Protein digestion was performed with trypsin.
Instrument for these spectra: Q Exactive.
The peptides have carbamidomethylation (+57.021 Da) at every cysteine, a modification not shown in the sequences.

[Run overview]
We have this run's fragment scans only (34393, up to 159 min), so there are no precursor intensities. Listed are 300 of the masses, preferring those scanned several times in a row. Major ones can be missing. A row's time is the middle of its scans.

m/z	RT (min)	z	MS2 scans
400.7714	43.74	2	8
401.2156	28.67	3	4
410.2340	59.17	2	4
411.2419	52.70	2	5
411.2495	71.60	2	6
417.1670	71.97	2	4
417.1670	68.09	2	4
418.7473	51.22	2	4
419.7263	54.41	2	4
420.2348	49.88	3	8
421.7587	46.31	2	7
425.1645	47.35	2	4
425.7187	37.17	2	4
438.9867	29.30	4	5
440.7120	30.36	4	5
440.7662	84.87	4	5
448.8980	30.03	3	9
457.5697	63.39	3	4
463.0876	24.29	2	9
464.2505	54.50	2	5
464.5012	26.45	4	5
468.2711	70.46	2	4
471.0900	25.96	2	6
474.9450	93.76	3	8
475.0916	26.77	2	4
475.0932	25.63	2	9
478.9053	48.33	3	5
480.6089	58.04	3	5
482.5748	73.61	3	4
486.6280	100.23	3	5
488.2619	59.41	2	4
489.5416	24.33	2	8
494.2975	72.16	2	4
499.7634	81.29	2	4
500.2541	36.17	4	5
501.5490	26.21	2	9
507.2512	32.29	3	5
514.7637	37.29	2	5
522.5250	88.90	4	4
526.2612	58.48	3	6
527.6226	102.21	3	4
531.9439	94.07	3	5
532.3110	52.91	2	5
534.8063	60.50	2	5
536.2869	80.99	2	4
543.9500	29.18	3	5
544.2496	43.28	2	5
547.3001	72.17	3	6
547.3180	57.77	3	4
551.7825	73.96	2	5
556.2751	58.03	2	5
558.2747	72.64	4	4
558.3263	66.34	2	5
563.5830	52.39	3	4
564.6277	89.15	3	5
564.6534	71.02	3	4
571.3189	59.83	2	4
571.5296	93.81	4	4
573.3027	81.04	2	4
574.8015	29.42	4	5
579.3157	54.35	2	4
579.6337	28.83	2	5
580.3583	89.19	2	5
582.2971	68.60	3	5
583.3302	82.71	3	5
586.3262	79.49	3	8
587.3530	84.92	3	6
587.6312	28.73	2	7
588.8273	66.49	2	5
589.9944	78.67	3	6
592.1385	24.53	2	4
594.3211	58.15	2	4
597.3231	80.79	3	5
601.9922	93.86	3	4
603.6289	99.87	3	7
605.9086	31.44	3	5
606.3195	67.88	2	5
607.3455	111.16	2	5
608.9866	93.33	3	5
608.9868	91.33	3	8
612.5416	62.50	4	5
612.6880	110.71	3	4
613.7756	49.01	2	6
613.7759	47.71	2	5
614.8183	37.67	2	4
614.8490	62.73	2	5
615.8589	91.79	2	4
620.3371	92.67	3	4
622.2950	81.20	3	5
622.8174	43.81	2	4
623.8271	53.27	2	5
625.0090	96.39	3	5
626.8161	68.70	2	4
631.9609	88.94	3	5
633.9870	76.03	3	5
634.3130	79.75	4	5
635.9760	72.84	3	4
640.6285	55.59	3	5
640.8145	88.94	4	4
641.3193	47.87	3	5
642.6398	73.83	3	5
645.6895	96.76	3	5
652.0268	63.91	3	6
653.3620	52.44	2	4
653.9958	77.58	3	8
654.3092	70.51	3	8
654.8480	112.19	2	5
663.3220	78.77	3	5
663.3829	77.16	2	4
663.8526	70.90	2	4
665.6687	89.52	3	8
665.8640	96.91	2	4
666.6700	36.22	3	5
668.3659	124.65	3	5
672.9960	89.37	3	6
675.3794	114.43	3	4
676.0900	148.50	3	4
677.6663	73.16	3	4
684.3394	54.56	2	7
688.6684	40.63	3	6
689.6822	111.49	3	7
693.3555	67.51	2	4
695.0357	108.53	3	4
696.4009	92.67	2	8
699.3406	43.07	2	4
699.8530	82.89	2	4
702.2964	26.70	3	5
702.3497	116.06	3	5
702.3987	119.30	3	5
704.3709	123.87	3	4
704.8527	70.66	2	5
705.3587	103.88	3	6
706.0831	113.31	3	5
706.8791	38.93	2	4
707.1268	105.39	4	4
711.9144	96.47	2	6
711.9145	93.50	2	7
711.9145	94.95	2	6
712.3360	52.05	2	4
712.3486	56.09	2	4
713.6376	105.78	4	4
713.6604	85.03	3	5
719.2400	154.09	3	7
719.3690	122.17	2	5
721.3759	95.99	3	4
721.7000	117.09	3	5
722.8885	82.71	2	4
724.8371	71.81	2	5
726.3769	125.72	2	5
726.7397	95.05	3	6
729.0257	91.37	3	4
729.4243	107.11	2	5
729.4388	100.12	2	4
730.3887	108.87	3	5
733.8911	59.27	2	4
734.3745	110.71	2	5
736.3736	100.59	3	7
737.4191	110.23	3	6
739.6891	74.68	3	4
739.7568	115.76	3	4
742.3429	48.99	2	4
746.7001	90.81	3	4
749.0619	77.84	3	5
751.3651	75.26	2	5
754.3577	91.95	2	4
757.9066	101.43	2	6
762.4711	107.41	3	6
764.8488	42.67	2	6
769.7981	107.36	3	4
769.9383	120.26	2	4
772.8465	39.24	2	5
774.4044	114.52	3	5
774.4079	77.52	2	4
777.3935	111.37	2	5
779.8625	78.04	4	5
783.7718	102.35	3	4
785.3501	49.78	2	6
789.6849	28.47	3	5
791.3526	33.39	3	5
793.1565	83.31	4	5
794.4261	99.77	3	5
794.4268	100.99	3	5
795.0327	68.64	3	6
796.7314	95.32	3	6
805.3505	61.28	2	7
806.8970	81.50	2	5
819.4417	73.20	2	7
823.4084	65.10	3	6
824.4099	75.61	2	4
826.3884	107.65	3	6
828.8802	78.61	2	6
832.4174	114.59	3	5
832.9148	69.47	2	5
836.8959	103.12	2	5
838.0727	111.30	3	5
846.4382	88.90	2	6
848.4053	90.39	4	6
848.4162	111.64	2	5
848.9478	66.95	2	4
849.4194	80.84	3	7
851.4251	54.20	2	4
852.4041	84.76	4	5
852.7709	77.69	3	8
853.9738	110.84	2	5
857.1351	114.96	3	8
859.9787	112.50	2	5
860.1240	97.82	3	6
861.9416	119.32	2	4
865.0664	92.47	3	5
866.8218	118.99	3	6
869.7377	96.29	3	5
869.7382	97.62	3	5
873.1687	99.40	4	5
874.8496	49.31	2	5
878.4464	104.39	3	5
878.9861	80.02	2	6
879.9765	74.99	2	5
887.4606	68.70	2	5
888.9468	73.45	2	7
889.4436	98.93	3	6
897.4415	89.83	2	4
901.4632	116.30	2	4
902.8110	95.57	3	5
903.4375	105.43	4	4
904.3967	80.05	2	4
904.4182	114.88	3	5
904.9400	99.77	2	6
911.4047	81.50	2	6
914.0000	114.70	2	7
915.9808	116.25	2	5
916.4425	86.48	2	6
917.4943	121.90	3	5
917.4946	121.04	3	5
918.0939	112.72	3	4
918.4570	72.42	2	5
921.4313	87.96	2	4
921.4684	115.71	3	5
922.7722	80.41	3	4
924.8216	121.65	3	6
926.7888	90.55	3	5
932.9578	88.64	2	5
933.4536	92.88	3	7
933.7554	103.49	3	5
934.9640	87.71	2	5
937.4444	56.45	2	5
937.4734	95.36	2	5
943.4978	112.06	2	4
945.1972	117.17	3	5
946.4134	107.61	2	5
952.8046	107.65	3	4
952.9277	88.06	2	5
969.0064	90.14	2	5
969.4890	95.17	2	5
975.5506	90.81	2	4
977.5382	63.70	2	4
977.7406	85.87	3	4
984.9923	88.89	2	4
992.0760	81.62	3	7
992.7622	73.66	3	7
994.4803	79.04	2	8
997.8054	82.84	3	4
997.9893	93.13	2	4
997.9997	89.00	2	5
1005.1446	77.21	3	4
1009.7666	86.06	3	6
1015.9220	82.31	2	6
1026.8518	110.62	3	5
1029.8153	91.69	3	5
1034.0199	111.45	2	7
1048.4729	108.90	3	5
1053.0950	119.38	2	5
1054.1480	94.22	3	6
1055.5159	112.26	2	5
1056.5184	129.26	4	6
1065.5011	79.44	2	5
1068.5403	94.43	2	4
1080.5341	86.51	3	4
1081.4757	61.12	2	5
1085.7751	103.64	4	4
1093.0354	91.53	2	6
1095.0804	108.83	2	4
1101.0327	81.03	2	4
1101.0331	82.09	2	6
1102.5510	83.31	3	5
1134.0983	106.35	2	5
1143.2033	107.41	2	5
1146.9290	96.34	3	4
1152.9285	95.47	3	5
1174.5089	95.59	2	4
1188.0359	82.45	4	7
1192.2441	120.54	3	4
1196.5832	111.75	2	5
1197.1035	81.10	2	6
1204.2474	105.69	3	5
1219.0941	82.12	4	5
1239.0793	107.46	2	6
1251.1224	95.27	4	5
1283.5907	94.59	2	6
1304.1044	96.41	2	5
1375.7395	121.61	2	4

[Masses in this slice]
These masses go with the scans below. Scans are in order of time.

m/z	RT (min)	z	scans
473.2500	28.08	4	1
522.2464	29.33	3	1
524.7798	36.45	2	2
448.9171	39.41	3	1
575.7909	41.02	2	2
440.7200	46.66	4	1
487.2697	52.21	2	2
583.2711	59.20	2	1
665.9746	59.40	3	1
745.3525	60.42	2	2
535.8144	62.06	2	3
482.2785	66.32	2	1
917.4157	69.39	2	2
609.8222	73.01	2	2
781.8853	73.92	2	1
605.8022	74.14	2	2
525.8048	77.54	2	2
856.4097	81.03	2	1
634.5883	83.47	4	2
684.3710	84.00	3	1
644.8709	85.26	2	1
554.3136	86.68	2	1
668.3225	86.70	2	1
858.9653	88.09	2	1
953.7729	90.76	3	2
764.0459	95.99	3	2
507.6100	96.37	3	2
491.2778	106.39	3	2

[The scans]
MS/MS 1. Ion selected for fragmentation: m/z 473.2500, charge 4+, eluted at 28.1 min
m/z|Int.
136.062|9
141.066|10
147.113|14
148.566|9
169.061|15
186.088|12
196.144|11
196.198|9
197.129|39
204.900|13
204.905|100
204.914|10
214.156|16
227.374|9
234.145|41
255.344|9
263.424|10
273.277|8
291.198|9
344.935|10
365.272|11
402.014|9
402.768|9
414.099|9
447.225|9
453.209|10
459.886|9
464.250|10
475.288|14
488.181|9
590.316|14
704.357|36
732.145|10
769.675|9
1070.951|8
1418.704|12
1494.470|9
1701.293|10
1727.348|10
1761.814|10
Peptide: unknown

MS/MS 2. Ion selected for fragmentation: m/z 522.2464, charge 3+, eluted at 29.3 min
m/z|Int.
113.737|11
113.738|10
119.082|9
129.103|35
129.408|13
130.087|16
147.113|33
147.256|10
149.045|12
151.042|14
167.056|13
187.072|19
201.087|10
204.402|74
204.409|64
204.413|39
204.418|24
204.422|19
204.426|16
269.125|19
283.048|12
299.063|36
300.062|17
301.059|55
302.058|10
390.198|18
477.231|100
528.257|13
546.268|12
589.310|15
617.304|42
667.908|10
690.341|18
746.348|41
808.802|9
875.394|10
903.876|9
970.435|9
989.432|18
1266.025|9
Peptide: ERPYAEENVSGGEK (confident)
Ion assignments:
y(1)-H2O	129.103
y(1)-NH3	130.087
y(1)	147.113
b(2)-NH3	269.125
y(4)	390.198
y(5)	477.231
b(4)-H2O	528.257
b(4)	546.268
a(5)	589.310
b(5)	617.304
y(7)	690.341
b(6)	746.348
b(7)	875.394
b(8)	989.432

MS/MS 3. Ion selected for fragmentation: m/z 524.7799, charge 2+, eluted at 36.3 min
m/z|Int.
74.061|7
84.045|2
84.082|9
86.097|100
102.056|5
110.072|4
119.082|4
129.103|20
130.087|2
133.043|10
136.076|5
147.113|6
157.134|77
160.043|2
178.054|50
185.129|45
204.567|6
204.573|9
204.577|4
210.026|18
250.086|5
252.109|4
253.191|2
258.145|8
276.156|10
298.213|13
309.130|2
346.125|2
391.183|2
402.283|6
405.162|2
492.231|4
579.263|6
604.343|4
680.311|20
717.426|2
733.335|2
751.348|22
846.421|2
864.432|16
Peptide: ALLATSTDEK (confident)
Ion assignments:
Imm-T	74.061
Imm-E-H2O	84.045
Imm-K-NH3	84.082
Imm-L/I	86.097
Imm-E	102.056
y(1)-H2O	129.103
y(1)-NH3	130.087
y(1)	147.113
a(2)	157.134
b(2)	185.129
y(2)-H2O	258.145
y(2)	276.156
b(3)	298.213
internal TDE	346.125
y(3)	391.183
internal TSTD	405.162
y(4)	492.231
y(5)	579.263
y(6)	680.311
y(7)-H2O	733.335
y(7)	751.348
y(8)-H2O	846.421
y(8)	864.432

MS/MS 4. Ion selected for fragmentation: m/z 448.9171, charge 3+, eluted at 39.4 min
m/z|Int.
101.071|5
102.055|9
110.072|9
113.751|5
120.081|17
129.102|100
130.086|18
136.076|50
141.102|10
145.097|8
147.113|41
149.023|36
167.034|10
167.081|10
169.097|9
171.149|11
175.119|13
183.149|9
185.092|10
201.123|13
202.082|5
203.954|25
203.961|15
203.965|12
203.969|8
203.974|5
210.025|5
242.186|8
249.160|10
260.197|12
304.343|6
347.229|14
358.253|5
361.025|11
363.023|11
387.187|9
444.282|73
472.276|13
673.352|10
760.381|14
Peptide: LKETLSNDPSLK (confident)
Ion assignments:
Imm-E	102.055
y(1)-H2O	129.102
y(1)-NH3	130.086
y(1)	147.113
b(2)	242.186
y(2)	260.197
y(3)	347.229
y(4)	444.282
b(4)	472.276
y(6)	673.352
y(7)	760.381

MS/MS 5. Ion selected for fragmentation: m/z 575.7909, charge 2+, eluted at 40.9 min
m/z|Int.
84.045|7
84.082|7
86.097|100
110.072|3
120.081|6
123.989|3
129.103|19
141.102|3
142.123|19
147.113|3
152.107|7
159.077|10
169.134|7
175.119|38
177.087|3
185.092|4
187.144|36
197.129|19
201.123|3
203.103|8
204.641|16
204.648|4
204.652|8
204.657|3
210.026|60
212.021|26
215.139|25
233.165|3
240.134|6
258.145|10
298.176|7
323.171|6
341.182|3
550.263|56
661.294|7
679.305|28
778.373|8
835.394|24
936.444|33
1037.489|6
Peptide: ITTGVEPYDR (confident)
Ion assignments:
Imm-E-H2O	84.045
Imm-L/I	86.097
internal TG	159.077
y(1)	175.119
internal TT-H2O	185.092
a(2)	187.144
b(2)-H2O	197.129
internal TT	203.103
b(2)	215.139
internal TGV-H2O	240.134
internal TGV	258.145
b(3)-H2O	298.176
y(4)	550.263
y(5)-H2O	661.294
y(5)	679.305
y(6)	778.373
y(7)	835.394
y(8)	936.444
y(9)	1037.489

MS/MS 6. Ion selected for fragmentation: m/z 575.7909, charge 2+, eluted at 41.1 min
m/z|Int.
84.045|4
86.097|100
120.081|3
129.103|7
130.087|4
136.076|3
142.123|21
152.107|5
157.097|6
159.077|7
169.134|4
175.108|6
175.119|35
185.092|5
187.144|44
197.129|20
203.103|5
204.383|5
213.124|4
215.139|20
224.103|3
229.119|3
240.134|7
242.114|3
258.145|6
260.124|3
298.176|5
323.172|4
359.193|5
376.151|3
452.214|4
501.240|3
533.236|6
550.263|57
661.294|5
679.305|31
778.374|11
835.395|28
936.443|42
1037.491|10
Same precursor as scan 5 and at about the same time. The peaks in common include scan 5's b(2), y(1), y(4), y(5), y(6), y(7), y(8) and y(9).
Peptide: ITTGVEPYDR (confident)
Ion assignments:
Imm-E-H2O	84.045
Imm-L/I	86.097
internal GV-CO	129.103
Imm-Y	136.076
internal GV	157.097
internal TG	159.077
internal TT-CO	175.108
y(1)	175.119
internal TT-H2O	185.092
a(2)	187.144
b(2)-H2O	197.129
internal TT	203.103
b(2)	215.139
internal VE	229.119
internal TGV-H2O	240.134
internal TTG-H2O	242.114
internal TGV	258.145
internal TTG	260.124
b(3)-H2O	298.176
internal TTGV	359.193
internal PYD	376.151
y(4)-NH3	533.236
y(4)	550.263
y(5)-H2O	661.294
y(5)	679.305
y(6)	778.374
y(7)	835.395
y(8)	936.443
y(9)	1037.491

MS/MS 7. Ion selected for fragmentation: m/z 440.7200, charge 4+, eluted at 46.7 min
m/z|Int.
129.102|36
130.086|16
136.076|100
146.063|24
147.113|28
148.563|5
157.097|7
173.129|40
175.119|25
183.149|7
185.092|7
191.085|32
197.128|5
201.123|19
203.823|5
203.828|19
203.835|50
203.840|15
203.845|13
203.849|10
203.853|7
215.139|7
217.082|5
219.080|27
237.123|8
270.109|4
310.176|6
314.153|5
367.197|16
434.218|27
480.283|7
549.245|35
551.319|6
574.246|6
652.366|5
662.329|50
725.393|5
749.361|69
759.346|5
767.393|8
Peptide: unassigned

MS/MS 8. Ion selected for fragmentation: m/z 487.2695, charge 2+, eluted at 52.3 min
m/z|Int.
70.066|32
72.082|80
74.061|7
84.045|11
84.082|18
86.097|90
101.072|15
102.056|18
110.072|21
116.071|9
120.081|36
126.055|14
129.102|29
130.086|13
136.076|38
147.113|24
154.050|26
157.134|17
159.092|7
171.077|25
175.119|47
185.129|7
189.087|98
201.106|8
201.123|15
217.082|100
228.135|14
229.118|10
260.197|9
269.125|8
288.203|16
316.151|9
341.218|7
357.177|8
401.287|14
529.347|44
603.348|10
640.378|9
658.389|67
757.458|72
Peptide: TDVQELIR (likely)
Ion assignments:
Imm-V	72.082
a(1)	74.061
Imm-E-H2O	84.045
Imm-L/I	86.097
Imm-Q	101.072
Imm-E	102.056
y(1)	175.119
a(2)	189.087
b(2)	217.082
internal VQ	228.135
y(2)	288.203
b(3)	316.151
internal VQE	357.177
y(3)	401.287
y(5)-H2O	640.378
y(5)	658.389
y(6)	757.458

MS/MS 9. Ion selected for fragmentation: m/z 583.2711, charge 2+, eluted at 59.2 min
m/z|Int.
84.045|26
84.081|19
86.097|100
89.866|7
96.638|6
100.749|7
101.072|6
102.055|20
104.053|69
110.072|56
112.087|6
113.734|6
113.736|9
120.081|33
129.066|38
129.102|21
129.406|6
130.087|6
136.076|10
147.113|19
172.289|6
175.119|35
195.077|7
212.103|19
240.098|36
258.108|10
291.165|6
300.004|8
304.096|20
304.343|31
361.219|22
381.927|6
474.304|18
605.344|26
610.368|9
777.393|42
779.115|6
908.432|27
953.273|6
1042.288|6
Peptide: EQMGDMLSVR (confident)
Ion assignments:
Imm-E-H2O	84.045
Imm-L/I	86.097
Imm-Q	101.072
a(1)	102.055
Imm-M	104.053
Imm-R-NH3	112.087
y(1)	175.119
b(2)-H2O	240.098
b(2)	258.108
internal MGD	304.096
y(3)	361.219
y(4)	474.304
y(5)	605.344
y(7)	777.393
y(8)	908.432

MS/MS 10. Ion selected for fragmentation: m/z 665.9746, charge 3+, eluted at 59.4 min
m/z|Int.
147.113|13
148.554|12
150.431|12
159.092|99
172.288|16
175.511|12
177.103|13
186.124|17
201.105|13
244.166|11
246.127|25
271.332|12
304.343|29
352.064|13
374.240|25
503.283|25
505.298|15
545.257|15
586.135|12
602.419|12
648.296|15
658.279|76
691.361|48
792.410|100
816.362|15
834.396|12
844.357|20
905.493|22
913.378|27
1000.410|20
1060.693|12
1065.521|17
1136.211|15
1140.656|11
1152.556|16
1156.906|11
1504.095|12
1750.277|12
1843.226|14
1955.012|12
Peptide: EREENWSCLTSTENLK (confident)
Ion assignments:
y(1)	147.113
Imm-W	159.092
y(3)	374.240
y(4)	503.283
b(5)	658.279
y(6)	691.361
y(7)	792.410
a(6)	816.362
b(6)	844.357
y(8)	905.493
b(7)-H2O	913.378
y(9)	1065.521
y(10)	1152.556

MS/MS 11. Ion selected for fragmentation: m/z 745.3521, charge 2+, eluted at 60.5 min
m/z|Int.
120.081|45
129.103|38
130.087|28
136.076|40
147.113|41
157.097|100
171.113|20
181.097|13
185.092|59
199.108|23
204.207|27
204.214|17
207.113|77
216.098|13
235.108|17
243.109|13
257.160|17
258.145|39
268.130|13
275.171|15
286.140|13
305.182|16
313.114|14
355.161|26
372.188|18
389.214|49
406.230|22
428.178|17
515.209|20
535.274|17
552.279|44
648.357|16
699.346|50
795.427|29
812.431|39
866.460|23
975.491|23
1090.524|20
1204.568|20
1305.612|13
Peptide: SPTNDYLFYNQK (confident)
Ion assignments:
Imm-F	120.081
y(1)-H2O	129.103
y(1)-NH3	130.087
Imm-Y	136.076
y(1)	147.113
a(2)	157.097
internal PT-CO	171.113
internal PT-H2O	181.097
b(2)	185.092
internal PT	199.108
internal TN	216.098
internal NQ	243.109
y(2)-H2O	257.160
a(3)	258.145
b(3)-H2O	268.130
y(2)	275.171
b(3)	286.140
y(3)-NH3	372.188
y(3)	389.214
internal PTND	428.178
b(5)	515.209
y(4)	552.279
y(5)	699.346
y(6)	812.431
y(7)	975.491
y(8)	1090.524
y(9)	1204.568
y(10)	1305.612

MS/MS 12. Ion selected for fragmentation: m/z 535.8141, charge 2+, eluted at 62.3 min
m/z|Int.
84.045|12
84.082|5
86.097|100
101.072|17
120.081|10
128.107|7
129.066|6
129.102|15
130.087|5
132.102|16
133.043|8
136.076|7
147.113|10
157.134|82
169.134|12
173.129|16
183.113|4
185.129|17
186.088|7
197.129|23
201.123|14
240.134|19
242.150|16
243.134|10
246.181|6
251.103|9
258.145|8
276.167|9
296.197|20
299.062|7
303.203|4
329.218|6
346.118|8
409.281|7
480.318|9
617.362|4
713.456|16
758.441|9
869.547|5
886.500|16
Peptide: AIGAGIDNLVK (confident)
Ion assignments:
Imm-K-NH3	84.082
Imm-L/I	86.097
internal GA-CO	101.072
internal GA	129.066
y(1)-H2O	129.102
y(1)-NH3	130.087
y(1)	147.113
a(2)	157.134
b(2)	185.129
internal GAG	186.088
b(3)	242.150
y(2)	246.181
y(7)	758.441
y(9)	886.500

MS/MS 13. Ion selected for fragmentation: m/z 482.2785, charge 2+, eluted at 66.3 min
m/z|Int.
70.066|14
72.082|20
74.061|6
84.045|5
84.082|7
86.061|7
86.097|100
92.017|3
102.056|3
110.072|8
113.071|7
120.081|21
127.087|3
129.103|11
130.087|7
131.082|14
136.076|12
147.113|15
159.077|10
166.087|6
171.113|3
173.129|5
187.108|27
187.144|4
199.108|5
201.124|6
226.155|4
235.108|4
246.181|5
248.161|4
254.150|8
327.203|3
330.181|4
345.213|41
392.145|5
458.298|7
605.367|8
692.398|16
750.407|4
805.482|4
Peptide: GTLSFLPTK (confident)
Ion assignments:
Imm-P	70.066
Imm-T	74.061
Imm-K-NH3	84.082
Imm-L/I	86.097
Imm-F	120.081
y(1)-H2O	129.103
y(1)-NH3	130.087
a(2)	131.082
y(1)	147.113
b(2)	159.077
internal PT-CO	171.113
internal LS-CO	173.129
internal PT	199.108
internal LS	201.124
internal SF	235.108
y(2)	248.161
b(3)-H2O	254.150
y(3)-H2O	327.203
y(3)	345.213
y(4)	458.298
y(5)	605.367
y(6)	692.398
y(7)	805.482

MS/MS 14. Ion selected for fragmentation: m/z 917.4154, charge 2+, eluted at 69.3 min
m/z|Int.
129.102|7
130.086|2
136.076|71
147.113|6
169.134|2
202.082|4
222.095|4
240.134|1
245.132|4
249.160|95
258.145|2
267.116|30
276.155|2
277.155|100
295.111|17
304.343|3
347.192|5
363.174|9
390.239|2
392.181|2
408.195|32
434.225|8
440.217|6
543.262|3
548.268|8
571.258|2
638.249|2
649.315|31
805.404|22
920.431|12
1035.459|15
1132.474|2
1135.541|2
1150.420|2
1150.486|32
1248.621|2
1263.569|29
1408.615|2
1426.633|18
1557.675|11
Peptide: MYLYQQIHTM[Oxidation]NPEK with a sodium ion in place of a proton (+21.982 Da); the site is not settled (unlikely)
Ion assignments:
y(1)-H2O	129.102
y(1)-NH3	130.086
Imm-Y	136.076
y(1)	147.113
a(2)	267.116
b(2)	295.111
b(3)	408.195
internal YLY	440.217
a(4)	543.262
b(4)	571.258
y(10)	1263.569
y(11)	1426.633

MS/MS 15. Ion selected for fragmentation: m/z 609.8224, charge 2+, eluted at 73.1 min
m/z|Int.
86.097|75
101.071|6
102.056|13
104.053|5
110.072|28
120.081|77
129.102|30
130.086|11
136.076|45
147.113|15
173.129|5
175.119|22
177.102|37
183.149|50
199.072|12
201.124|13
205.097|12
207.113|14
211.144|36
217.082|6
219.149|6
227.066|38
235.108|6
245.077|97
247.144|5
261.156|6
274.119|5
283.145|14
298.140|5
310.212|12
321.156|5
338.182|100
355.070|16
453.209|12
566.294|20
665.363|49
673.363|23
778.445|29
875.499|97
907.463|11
Peptide: EDVPLVLDYR (confident)
Ion assignments:
Imm-L/I	86.097
a(1)	102.056
Imm-Y	136.076
y(1)	175.119
internal PL-CO	183.149
internal PL	211.144
a(2)	217.082
b(2)-H2O	227.066
b(2)	245.077
internal VPL	310.212
y(2)-NH3	321.156
y(2)	338.182
y(3)	453.209
y(4)	566.294
y(5)	665.363
y(6)	778.445
y(7)	875.499

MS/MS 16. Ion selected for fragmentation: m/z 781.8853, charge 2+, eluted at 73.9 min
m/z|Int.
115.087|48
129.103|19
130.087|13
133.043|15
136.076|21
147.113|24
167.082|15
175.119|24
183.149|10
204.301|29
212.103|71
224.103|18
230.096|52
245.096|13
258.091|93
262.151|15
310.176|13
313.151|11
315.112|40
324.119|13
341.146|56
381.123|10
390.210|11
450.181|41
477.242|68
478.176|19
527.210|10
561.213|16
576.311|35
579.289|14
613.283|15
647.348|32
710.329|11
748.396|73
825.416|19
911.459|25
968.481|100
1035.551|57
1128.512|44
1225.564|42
Peptide: ADPNEPISWELYK picked at isotope +1 (likely)
Ion assignments:
y(1)-H2O	129.103
y(1)-NH3	130.087
Imm-Y	136.076
y(1)	147.113
y(2)	310.176
b(5)	527.210
y(6)	825.416
y(8)	1035.551

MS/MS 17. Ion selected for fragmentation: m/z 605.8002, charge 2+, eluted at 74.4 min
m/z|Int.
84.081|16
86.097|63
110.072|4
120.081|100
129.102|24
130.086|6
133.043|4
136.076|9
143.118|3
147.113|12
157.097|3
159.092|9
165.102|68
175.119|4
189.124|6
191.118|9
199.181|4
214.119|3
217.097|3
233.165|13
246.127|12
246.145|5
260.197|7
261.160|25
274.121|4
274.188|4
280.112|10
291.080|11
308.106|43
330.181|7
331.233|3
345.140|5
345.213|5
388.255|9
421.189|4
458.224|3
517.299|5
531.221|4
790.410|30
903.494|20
Peptide: FCIWSEGAIK (confident)
Ion assignments:
Imm-K-NH3	84.081
Imm-L/I	86.097
Imm-F	120.081
y(1)-H2O	129.102
y(1)-NH3	130.086
Imm-C(cam)	133.043
y(1)	147.113
Imm-W	159.092
internal CI-CO	246.127
y(2)	260.197
internal CI	274.121
a(2)	280.112
b(2)	308.106
y(3)	331.233
internal SEGA	345.140
y(4)	388.255
b(3)	421.189
y(5)	517.299
y(7)	790.410
y(8)	903.494

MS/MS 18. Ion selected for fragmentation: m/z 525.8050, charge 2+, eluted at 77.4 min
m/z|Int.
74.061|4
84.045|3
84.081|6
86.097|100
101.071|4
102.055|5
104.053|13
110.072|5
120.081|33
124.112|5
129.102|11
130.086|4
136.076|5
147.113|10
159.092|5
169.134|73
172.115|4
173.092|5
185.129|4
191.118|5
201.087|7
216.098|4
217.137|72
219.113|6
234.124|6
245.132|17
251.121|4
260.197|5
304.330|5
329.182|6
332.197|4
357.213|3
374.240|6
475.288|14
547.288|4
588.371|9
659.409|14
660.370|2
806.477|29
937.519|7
Peptide: IMFALTNIK (confident)
Ion assignments:
Imm-T	74.061
Imm-K-NH3	84.081
Imm-L/I	86.097
Imm-M	104.053
Imm-F	120.081
y(1)-H2O	129.102
y(1)-NH3	130.086
y(1)	147.113
internal AL	185.129
internal FA-CO	191.118
internal TN	216.098
a(2)	217.137
internal FA	219.113
b(2)	245.132
y(2)	260.197
internal LTN	329.182
internal FAL	332.197
y(3)-NH3	357.213
y(3)	374.240
y(4)	475.288
y(5)	588.371
y(6)	659.409
y(7)	806.477
y(8)	937.519

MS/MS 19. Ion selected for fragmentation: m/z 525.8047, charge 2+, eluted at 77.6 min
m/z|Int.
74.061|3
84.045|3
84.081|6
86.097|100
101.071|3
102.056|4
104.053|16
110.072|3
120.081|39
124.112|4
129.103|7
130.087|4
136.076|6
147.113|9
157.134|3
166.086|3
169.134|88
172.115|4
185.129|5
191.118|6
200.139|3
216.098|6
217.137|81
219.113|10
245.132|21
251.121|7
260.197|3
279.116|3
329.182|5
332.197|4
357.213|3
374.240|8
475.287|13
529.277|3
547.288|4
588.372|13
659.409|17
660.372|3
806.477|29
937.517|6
Same precursor as scan 18 and at about the same time. Shared peaks include that scan's y(1), y(2), y(3), y(4), y(5), y(6), y(7) and y(8).
Peptide: IMFALTNIK (confident)
Ion assignments:
Imm-T	74.061
Imm-K-NH3	84.081
Imm-L/I	86.097
Imm-M	104.053
Imm-F	120.081
y(1)-H2O	129.103
y(1)-NH3	130.087
y(1)	147.113
internal AL-CO	157.134
internal AL	185.129
internal FA-CO	191.118
internal TN	216.098
a(2)	217.137
internal FA	219.113
b(2)	245.132
internal MF-CO	251.121
y(2)	260.197
internal MF	279.116
internal LTN	329.182
internal FAL	332.197
y(3)-NH3	357.213
y(3)	374.240
y(4)	475.287
y(5)	588.372
y(6)	659.409
y(7)	806.477
y(8)	937.517

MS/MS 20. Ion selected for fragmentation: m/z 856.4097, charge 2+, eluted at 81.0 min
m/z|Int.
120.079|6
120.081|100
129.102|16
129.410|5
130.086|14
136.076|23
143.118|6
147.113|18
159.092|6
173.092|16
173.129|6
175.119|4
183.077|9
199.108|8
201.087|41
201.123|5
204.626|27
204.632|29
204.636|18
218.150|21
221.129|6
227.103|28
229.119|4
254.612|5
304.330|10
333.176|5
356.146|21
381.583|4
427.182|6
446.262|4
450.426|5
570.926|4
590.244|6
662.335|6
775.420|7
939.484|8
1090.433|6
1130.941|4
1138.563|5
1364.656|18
Peptide: EAFPEEAYISELDAK (confident)
Ion assignments:
Imm-F	120.081
y(1)-H2O	129.102
y(1)-NH3	130.086
Imm-Y	136.076
y(1)	147.113
a(2)	173.092
b(2)-H2O	183.077
internal PE-CO	199.108
b(2)	201.087
y(2)-NH3	201.123
y(2)	218.150
internal PE	227.103
internal LD	229.119
y(3)	333.176
internal PEE	356.146
internal PEEA	427.182
y(4)	446.262
internal PEEAY	590.244
y(6)	662.335
y(7)	775.420
y(10)	1138.563
y(12)	1364.656

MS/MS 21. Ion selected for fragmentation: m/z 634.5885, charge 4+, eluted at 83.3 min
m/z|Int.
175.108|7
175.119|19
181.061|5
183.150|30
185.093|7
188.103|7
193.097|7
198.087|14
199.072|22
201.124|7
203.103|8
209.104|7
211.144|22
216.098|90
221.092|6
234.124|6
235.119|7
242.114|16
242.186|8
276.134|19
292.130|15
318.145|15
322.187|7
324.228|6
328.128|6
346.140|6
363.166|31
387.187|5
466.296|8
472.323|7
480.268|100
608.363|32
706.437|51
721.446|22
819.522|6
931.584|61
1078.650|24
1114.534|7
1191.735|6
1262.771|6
Peptide: TNFQGTLDVCHALFPLLKPHAR (probable)
Ion assignments:
y(1)	175.119
internal PL-CO	183.150
a(2)	188.103
b(2)-H2O	198.087
b(2)-NH3	199.072
internal HA	209.104
internal PL	211.144
b(2)	216.098
internal PH	235.119
internal LK	242.186
internal FQ	276.134
internal HAL	322.187
internal PLL	324.228
b(3)-NH3	346.140
b(3)	363.166
internal GTLD	387.187
y(8)++	466.296
y(4)	480.268
y(5)	608.363
y(6)	721.446
y(8)	931.584
y(9)	1078.650
y(10)	1191.735
y(11)	1262.771

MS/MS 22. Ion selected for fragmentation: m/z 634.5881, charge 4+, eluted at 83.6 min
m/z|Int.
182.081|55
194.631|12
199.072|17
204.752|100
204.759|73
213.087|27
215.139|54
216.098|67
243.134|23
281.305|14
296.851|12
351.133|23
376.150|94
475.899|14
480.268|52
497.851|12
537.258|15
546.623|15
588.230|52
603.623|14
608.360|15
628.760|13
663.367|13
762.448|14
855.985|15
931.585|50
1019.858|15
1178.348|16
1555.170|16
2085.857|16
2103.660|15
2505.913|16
Same precursor as scan 21 and at about the same time. Shared peaks include scan 21's b(2), y(4), y(5) and y(8).
Peptide: TNFQGTLDVCHALFPLLKPHAR (possible)
Ion assignments:
b(2)-NH3	199.072
b(2)	216.098
y(4)	480.268
y(5)	608.360
y(17)+++	663.367
y(8)	931.585

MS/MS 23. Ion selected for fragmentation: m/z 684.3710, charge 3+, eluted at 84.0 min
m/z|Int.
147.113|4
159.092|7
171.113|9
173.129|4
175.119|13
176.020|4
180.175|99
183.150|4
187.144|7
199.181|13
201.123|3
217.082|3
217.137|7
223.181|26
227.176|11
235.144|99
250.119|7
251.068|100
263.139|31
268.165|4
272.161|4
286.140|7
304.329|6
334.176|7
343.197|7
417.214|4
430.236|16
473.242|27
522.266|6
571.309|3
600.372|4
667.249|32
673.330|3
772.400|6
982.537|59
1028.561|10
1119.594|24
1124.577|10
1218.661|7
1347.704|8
Peptide: YVATLGVEVHPLVFYTSR (confident)
Ion assignments:
y(1)	175.119
a(2)	235.144
b(2)	263.139
internal VAT	272.161
internal GVE	286.140
b(3)	334.176
internal ATLG	343.197
b(4)-H2O	417.214
y(5)	673.330
y(6)	772.400
y(8)	982.537
y(9)	1119.594
y(10)	1218.661
y(11)	1347.704

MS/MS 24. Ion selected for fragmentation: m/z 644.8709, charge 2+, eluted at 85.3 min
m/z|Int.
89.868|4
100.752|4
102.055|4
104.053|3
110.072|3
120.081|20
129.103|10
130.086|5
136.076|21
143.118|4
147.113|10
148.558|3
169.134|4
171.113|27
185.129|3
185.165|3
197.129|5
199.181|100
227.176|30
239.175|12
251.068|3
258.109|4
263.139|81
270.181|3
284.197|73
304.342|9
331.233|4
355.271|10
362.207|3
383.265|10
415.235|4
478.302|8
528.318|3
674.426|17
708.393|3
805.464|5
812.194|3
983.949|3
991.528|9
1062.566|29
Peptide: LIAGEMPVFALK (confident)
Ion assignments:
Imm-E	102.055
Imm-M	104.053
Imm-F	120.081
y(1)-H2O	129.103
y(1)-NH3	130.086
y(1)	147.113
internal PV-CO	169.134
internal IA	185.129
internal PV	197.129
a(2)	199.181
b(2)	227.176
internal AGE	258.109
y(3)	331.233
internal PVFA	415.235
y(4)	478.302
internal PVFAL	528.318
y(6)	674.426
y(7)	805.464
y(9)	991.528
y(10)	1062.566

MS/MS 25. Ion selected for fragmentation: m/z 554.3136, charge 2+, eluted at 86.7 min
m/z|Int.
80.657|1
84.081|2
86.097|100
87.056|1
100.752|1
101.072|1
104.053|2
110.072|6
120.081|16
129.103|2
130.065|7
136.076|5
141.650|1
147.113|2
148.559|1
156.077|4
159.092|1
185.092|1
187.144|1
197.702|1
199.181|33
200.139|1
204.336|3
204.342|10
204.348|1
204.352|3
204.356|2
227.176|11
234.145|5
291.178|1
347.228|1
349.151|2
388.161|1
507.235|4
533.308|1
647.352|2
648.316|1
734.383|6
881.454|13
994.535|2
Peptide: ILFSNWLSK (confident)
Ion assignments:
Imm-K-NH3	84.081
Imm-L/I	86.097
Imm-N	87.056
Imm-F	120.081
y(1)-H2O	129.103
y(1)	147.113
Imm-W	159.092
a(2)	199.181
b(2)	227.176
y(2)	234.145
y(3)	347.228
internal FSN	349.151
internal SNW	388.161
y(4)	533.308
y(5)	647.352
y(6)	734.383
y(7)	881.454
y(8)	994.535

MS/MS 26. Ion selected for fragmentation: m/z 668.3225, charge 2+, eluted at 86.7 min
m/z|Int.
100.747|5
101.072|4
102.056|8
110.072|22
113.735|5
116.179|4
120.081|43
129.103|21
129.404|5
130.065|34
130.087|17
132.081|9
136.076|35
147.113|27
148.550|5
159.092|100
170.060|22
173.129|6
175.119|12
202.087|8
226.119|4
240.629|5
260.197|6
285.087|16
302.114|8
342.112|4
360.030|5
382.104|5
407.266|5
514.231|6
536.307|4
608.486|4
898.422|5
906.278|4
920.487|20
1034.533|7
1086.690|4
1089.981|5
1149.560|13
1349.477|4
Peptide: WDNPTWEFLK (confident)
Ion assignments:
Imm-E	102.056
Imm-F	120.081
y(1)-H2O	129.103
y(1)-NH3	130.087
y(1)	147.113
Imm-W	159.092
y(2)	260.197
b(2)	302.114
y(3)	407.266
internal PTWE	514.231
y(4)	536.307
y(7)	920.487
y(8)	1034.533
y(9)	1149.560

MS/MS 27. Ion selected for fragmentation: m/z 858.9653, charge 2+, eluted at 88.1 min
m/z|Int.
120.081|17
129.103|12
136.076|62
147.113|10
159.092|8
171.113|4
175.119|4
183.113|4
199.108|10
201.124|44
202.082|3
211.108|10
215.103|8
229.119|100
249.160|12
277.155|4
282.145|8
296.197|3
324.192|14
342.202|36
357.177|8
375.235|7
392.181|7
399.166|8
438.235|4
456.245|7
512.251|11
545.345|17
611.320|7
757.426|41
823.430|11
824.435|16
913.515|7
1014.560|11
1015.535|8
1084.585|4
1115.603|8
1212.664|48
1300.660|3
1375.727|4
Peptide: EVIYPTTGVPDWLVK (confident)
Ion assignments:
y(1)-H2O	129.103
Imm-Y	136.076
y(1)	147.113
Imm-W	159.092
internal PT-CO	171.113
internal PT	199.108
a(2)	201.124
b(2)-H2O	211.108
b(2)	229.119
internal IY-CO	249.160
internal IY	277.155
b(3)-H2O	324.192
b(3)	342.202
internal PTTG	357.177
internal PDW	399.166
internal PTTGV	456.245
internal PDWL	512.251
y(4)	545.345
internal PDWLV	611.320
y(6)	757.426
y(8)	913.515
y(9)	1014.560
y(10)	1115.603
y(11)	1212.664
y(12)	1375.727

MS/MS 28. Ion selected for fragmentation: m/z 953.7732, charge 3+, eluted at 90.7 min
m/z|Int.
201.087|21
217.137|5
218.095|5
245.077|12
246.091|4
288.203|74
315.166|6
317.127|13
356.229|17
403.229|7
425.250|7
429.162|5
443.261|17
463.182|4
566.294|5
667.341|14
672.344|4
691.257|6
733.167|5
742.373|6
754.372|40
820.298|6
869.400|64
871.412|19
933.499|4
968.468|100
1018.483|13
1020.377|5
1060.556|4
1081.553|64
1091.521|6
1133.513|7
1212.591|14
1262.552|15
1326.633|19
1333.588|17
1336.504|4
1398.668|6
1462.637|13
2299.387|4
Peptide: KGGLSPSDEFDEAEANMIVDSTYDLR (confident)
Ion assignments:
internal EA	201.087
internal NM-CO	218.095
internal DE	245.077
internal NM	246.091
y(2)	288.203
internal GGLS	315.166
internal ANM	317.127
b(4)	356.229
y(3)	403.229
b(5)-H2O	425.250
internal PSDE	429.162
b(5)	443.261
internal FDEA	463.182
y(4)	566.294
y(5)	667.341
internal PSDEFD	691.257
b(8)	742.373
y(6)	754.372
y(7)	869.400
b(9)	871.412
y(8)	968.468
b(10)	1018.483
y(9)	1081.553
b(11)	1133.513
y(10)	1212.591
b(12)	1262.552
y(11)	1326.633
b(13)	1333.588
b(14)	1462.637

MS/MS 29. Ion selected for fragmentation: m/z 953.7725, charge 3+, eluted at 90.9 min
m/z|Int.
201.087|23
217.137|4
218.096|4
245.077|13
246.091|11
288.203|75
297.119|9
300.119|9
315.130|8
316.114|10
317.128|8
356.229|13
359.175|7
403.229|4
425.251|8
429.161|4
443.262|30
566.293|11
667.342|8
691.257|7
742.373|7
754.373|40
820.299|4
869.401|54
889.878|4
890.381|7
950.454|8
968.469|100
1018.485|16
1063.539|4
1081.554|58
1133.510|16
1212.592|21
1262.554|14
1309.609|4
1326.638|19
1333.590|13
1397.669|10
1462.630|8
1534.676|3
The same precursor as scan 28 and at about the same time. Recurring here: that scan's y(4), y(5), y(6), y(7), y(8), y(9), y(10) and y(11).
Peptide: KGGLSPSDEFDEAEANMIVDSTYDLR (confident)
Ion assignments:
internal EA	201.087
internal NM-CO	218.096
internal DE	245.077
internal NM	246.091
y(2)	288.203
internal EAN-H2O	297.119
internal PSD	300.119
internal EAN	315.130
internal DEA	316.114
internal ANM	317.128
b(4)	356.229
internal NMI	359.175
y(3)	403.229
b(5)-H2O	425.251
internal PSDE	429.161
b(5)	443.262
y(4)	566.293
y(5)	667.342
internal PSDEFD	691.257
b(8)	742.373
y(6)	754.373
y(7)	869.401
b(17)++	889.878
b(17)++ 13C	890.381
y(8)-H2O	950.454
y(8)	968.469
b(10)	1018.485
y(9)-H2O	1063.539
y(9)	1081.554
b(11)	1133.510
y(10)	1212.592
b(12)	1262.554
y(11)-NH3	1309.609
y(11)	1326.638
b(13)	1333.590
y(12)	1397.669
b(14)	1462.630

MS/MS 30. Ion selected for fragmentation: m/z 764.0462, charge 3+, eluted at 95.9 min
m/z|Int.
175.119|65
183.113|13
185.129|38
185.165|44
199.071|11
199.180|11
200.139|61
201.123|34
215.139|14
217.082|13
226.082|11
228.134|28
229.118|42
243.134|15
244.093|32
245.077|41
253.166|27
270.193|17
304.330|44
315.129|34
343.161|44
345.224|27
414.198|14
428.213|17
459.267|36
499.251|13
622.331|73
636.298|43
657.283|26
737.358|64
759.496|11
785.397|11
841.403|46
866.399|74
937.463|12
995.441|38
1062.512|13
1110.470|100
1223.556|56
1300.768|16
Peptide: AINEALNDLLIDEEDYNGLR (confident)
Ion assignments:
y(1)	175.119
b(2)	185.129
internal IN-CO	200.139
internal DL-CO	201.123
internal DE-CO	217.082
internal NE-H2O	226.082
internal IN	228.134
internal DL	229.118
internal NE	244.093
internal DE	245.077
y(2)-H2O	270.193
internal NEA	315.129
internal LND	343.161
y(3)	345.224
internal ALND	414.198
b(4)	428.213
y(4)	459.267
b(5)	499.251
y(5)	622.331
y(6)	737.358
b(8)	841.403
y(7)	866.399
b(9)-NH3	937.463
y(8)	995.441
y(9)	1110.470
y(10)	1223.556

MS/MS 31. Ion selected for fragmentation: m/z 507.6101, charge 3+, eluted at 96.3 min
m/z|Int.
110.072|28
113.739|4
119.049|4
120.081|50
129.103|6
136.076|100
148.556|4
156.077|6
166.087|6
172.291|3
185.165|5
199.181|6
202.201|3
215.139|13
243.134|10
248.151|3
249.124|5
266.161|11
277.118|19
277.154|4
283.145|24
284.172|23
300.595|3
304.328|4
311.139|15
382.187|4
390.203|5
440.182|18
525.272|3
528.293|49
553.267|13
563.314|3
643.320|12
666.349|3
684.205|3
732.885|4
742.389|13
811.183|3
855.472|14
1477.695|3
Peptide: YFEIILVDPFHK (confident)
Ion assignments:
Imm-H	110.072
Imm-F	120.081
y(1)-H2O	129.103
Imm-Y	136.076
internal EI-CO	215.139
internal EI	243.134
internal FE-CO	249.124
y(2)-H2O	266.161
internal FE	277.118
a(2)	283.145
y(2)	284.172
b(2)	311.139
internal PFH	382.187
internal FEI	390.203
b(3)	440.182
a(4)	525.272
y(4)	528.293
b(4)	553.267
y(5)	643.320
b(5)	666.349
y(6)	742.389
y(7)	855.472

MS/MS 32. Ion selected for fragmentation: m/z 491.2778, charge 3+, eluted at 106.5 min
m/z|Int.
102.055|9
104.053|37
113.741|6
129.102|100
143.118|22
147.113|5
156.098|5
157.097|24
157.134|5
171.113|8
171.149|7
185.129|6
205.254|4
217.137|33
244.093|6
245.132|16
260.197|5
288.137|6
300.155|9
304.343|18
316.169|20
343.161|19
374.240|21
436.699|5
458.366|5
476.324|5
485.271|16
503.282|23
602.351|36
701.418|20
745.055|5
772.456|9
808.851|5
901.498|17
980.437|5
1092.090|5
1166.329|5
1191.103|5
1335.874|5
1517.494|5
Peptide: GVMLAVEAVVENLK (confident)
Ion assignments:
Imm-E	102.055
Imm-M	104.053
a(2)	129.102
internal AV-CO	143.118
y(1)	147.113
b(2)	157.097
internal LA-CO	157.134
internal AV	171.113
internal LA	185.129
internal ML-CO	217.137
internal EN	244.093
internal ML	245.132
y(2)	260.197
b(3)	288.137
internal AVE	300.155
internal MLA	316.169
internal VEN	343.161
y(3)	374.240
precursor-H2O+++	485.271
y(4)	503.282
y(5)	602.351
y(6)	701.418
y(7)	772.456
y(8)	901.498

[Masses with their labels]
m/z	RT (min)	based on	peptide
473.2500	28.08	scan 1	no label
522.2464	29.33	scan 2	ERPYAEENVSGGEK
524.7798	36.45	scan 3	ALLATSTDEK
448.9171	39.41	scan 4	LKETLSNDPSLK
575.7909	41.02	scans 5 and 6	ITTGVEPYDR
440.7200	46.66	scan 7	no label
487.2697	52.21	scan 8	TDVQELIR (uncertain)
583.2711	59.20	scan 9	EQMGDMLSVR
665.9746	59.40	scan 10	EREENWSCLTSTENLK
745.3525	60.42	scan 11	SPTNDYLFYNQK
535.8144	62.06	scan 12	AIGAGIDNLVK
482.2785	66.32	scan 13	GTLSFLPTK
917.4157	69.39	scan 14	MYLYQQIHTM[Oxidation]NPEK with a sodium ion in place of a proton (+21.982 Da); the site is not settled (only a guess)
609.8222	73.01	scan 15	EDVPLVLDYR
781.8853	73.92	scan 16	ADPNEPISWELYK picked at isotope +1 (uncertain)
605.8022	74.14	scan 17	FCIWSEGAIK
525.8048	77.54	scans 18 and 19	IMFALTNIK
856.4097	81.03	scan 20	EAFPEEAYISELDAK
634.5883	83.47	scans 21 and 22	TNFQGTLDVCHALFPLLKPHAR
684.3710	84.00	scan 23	YVATLGVEVHPLVFYTSR
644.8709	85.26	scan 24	LIAGEMPVFALK
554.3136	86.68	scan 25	ILFSNWLSK
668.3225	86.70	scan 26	WDNPTWEFLK
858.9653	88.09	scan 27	EVIYPTTGVPDWLVK
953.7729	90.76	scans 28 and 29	KGGLSPSDEFDEAEANMIVDSTYDLR
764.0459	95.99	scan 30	AINEALNDLLIDEEDYNGLR
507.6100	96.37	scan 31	YFEIILVDPFHK
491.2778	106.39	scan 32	GVMLAVEAVVENLK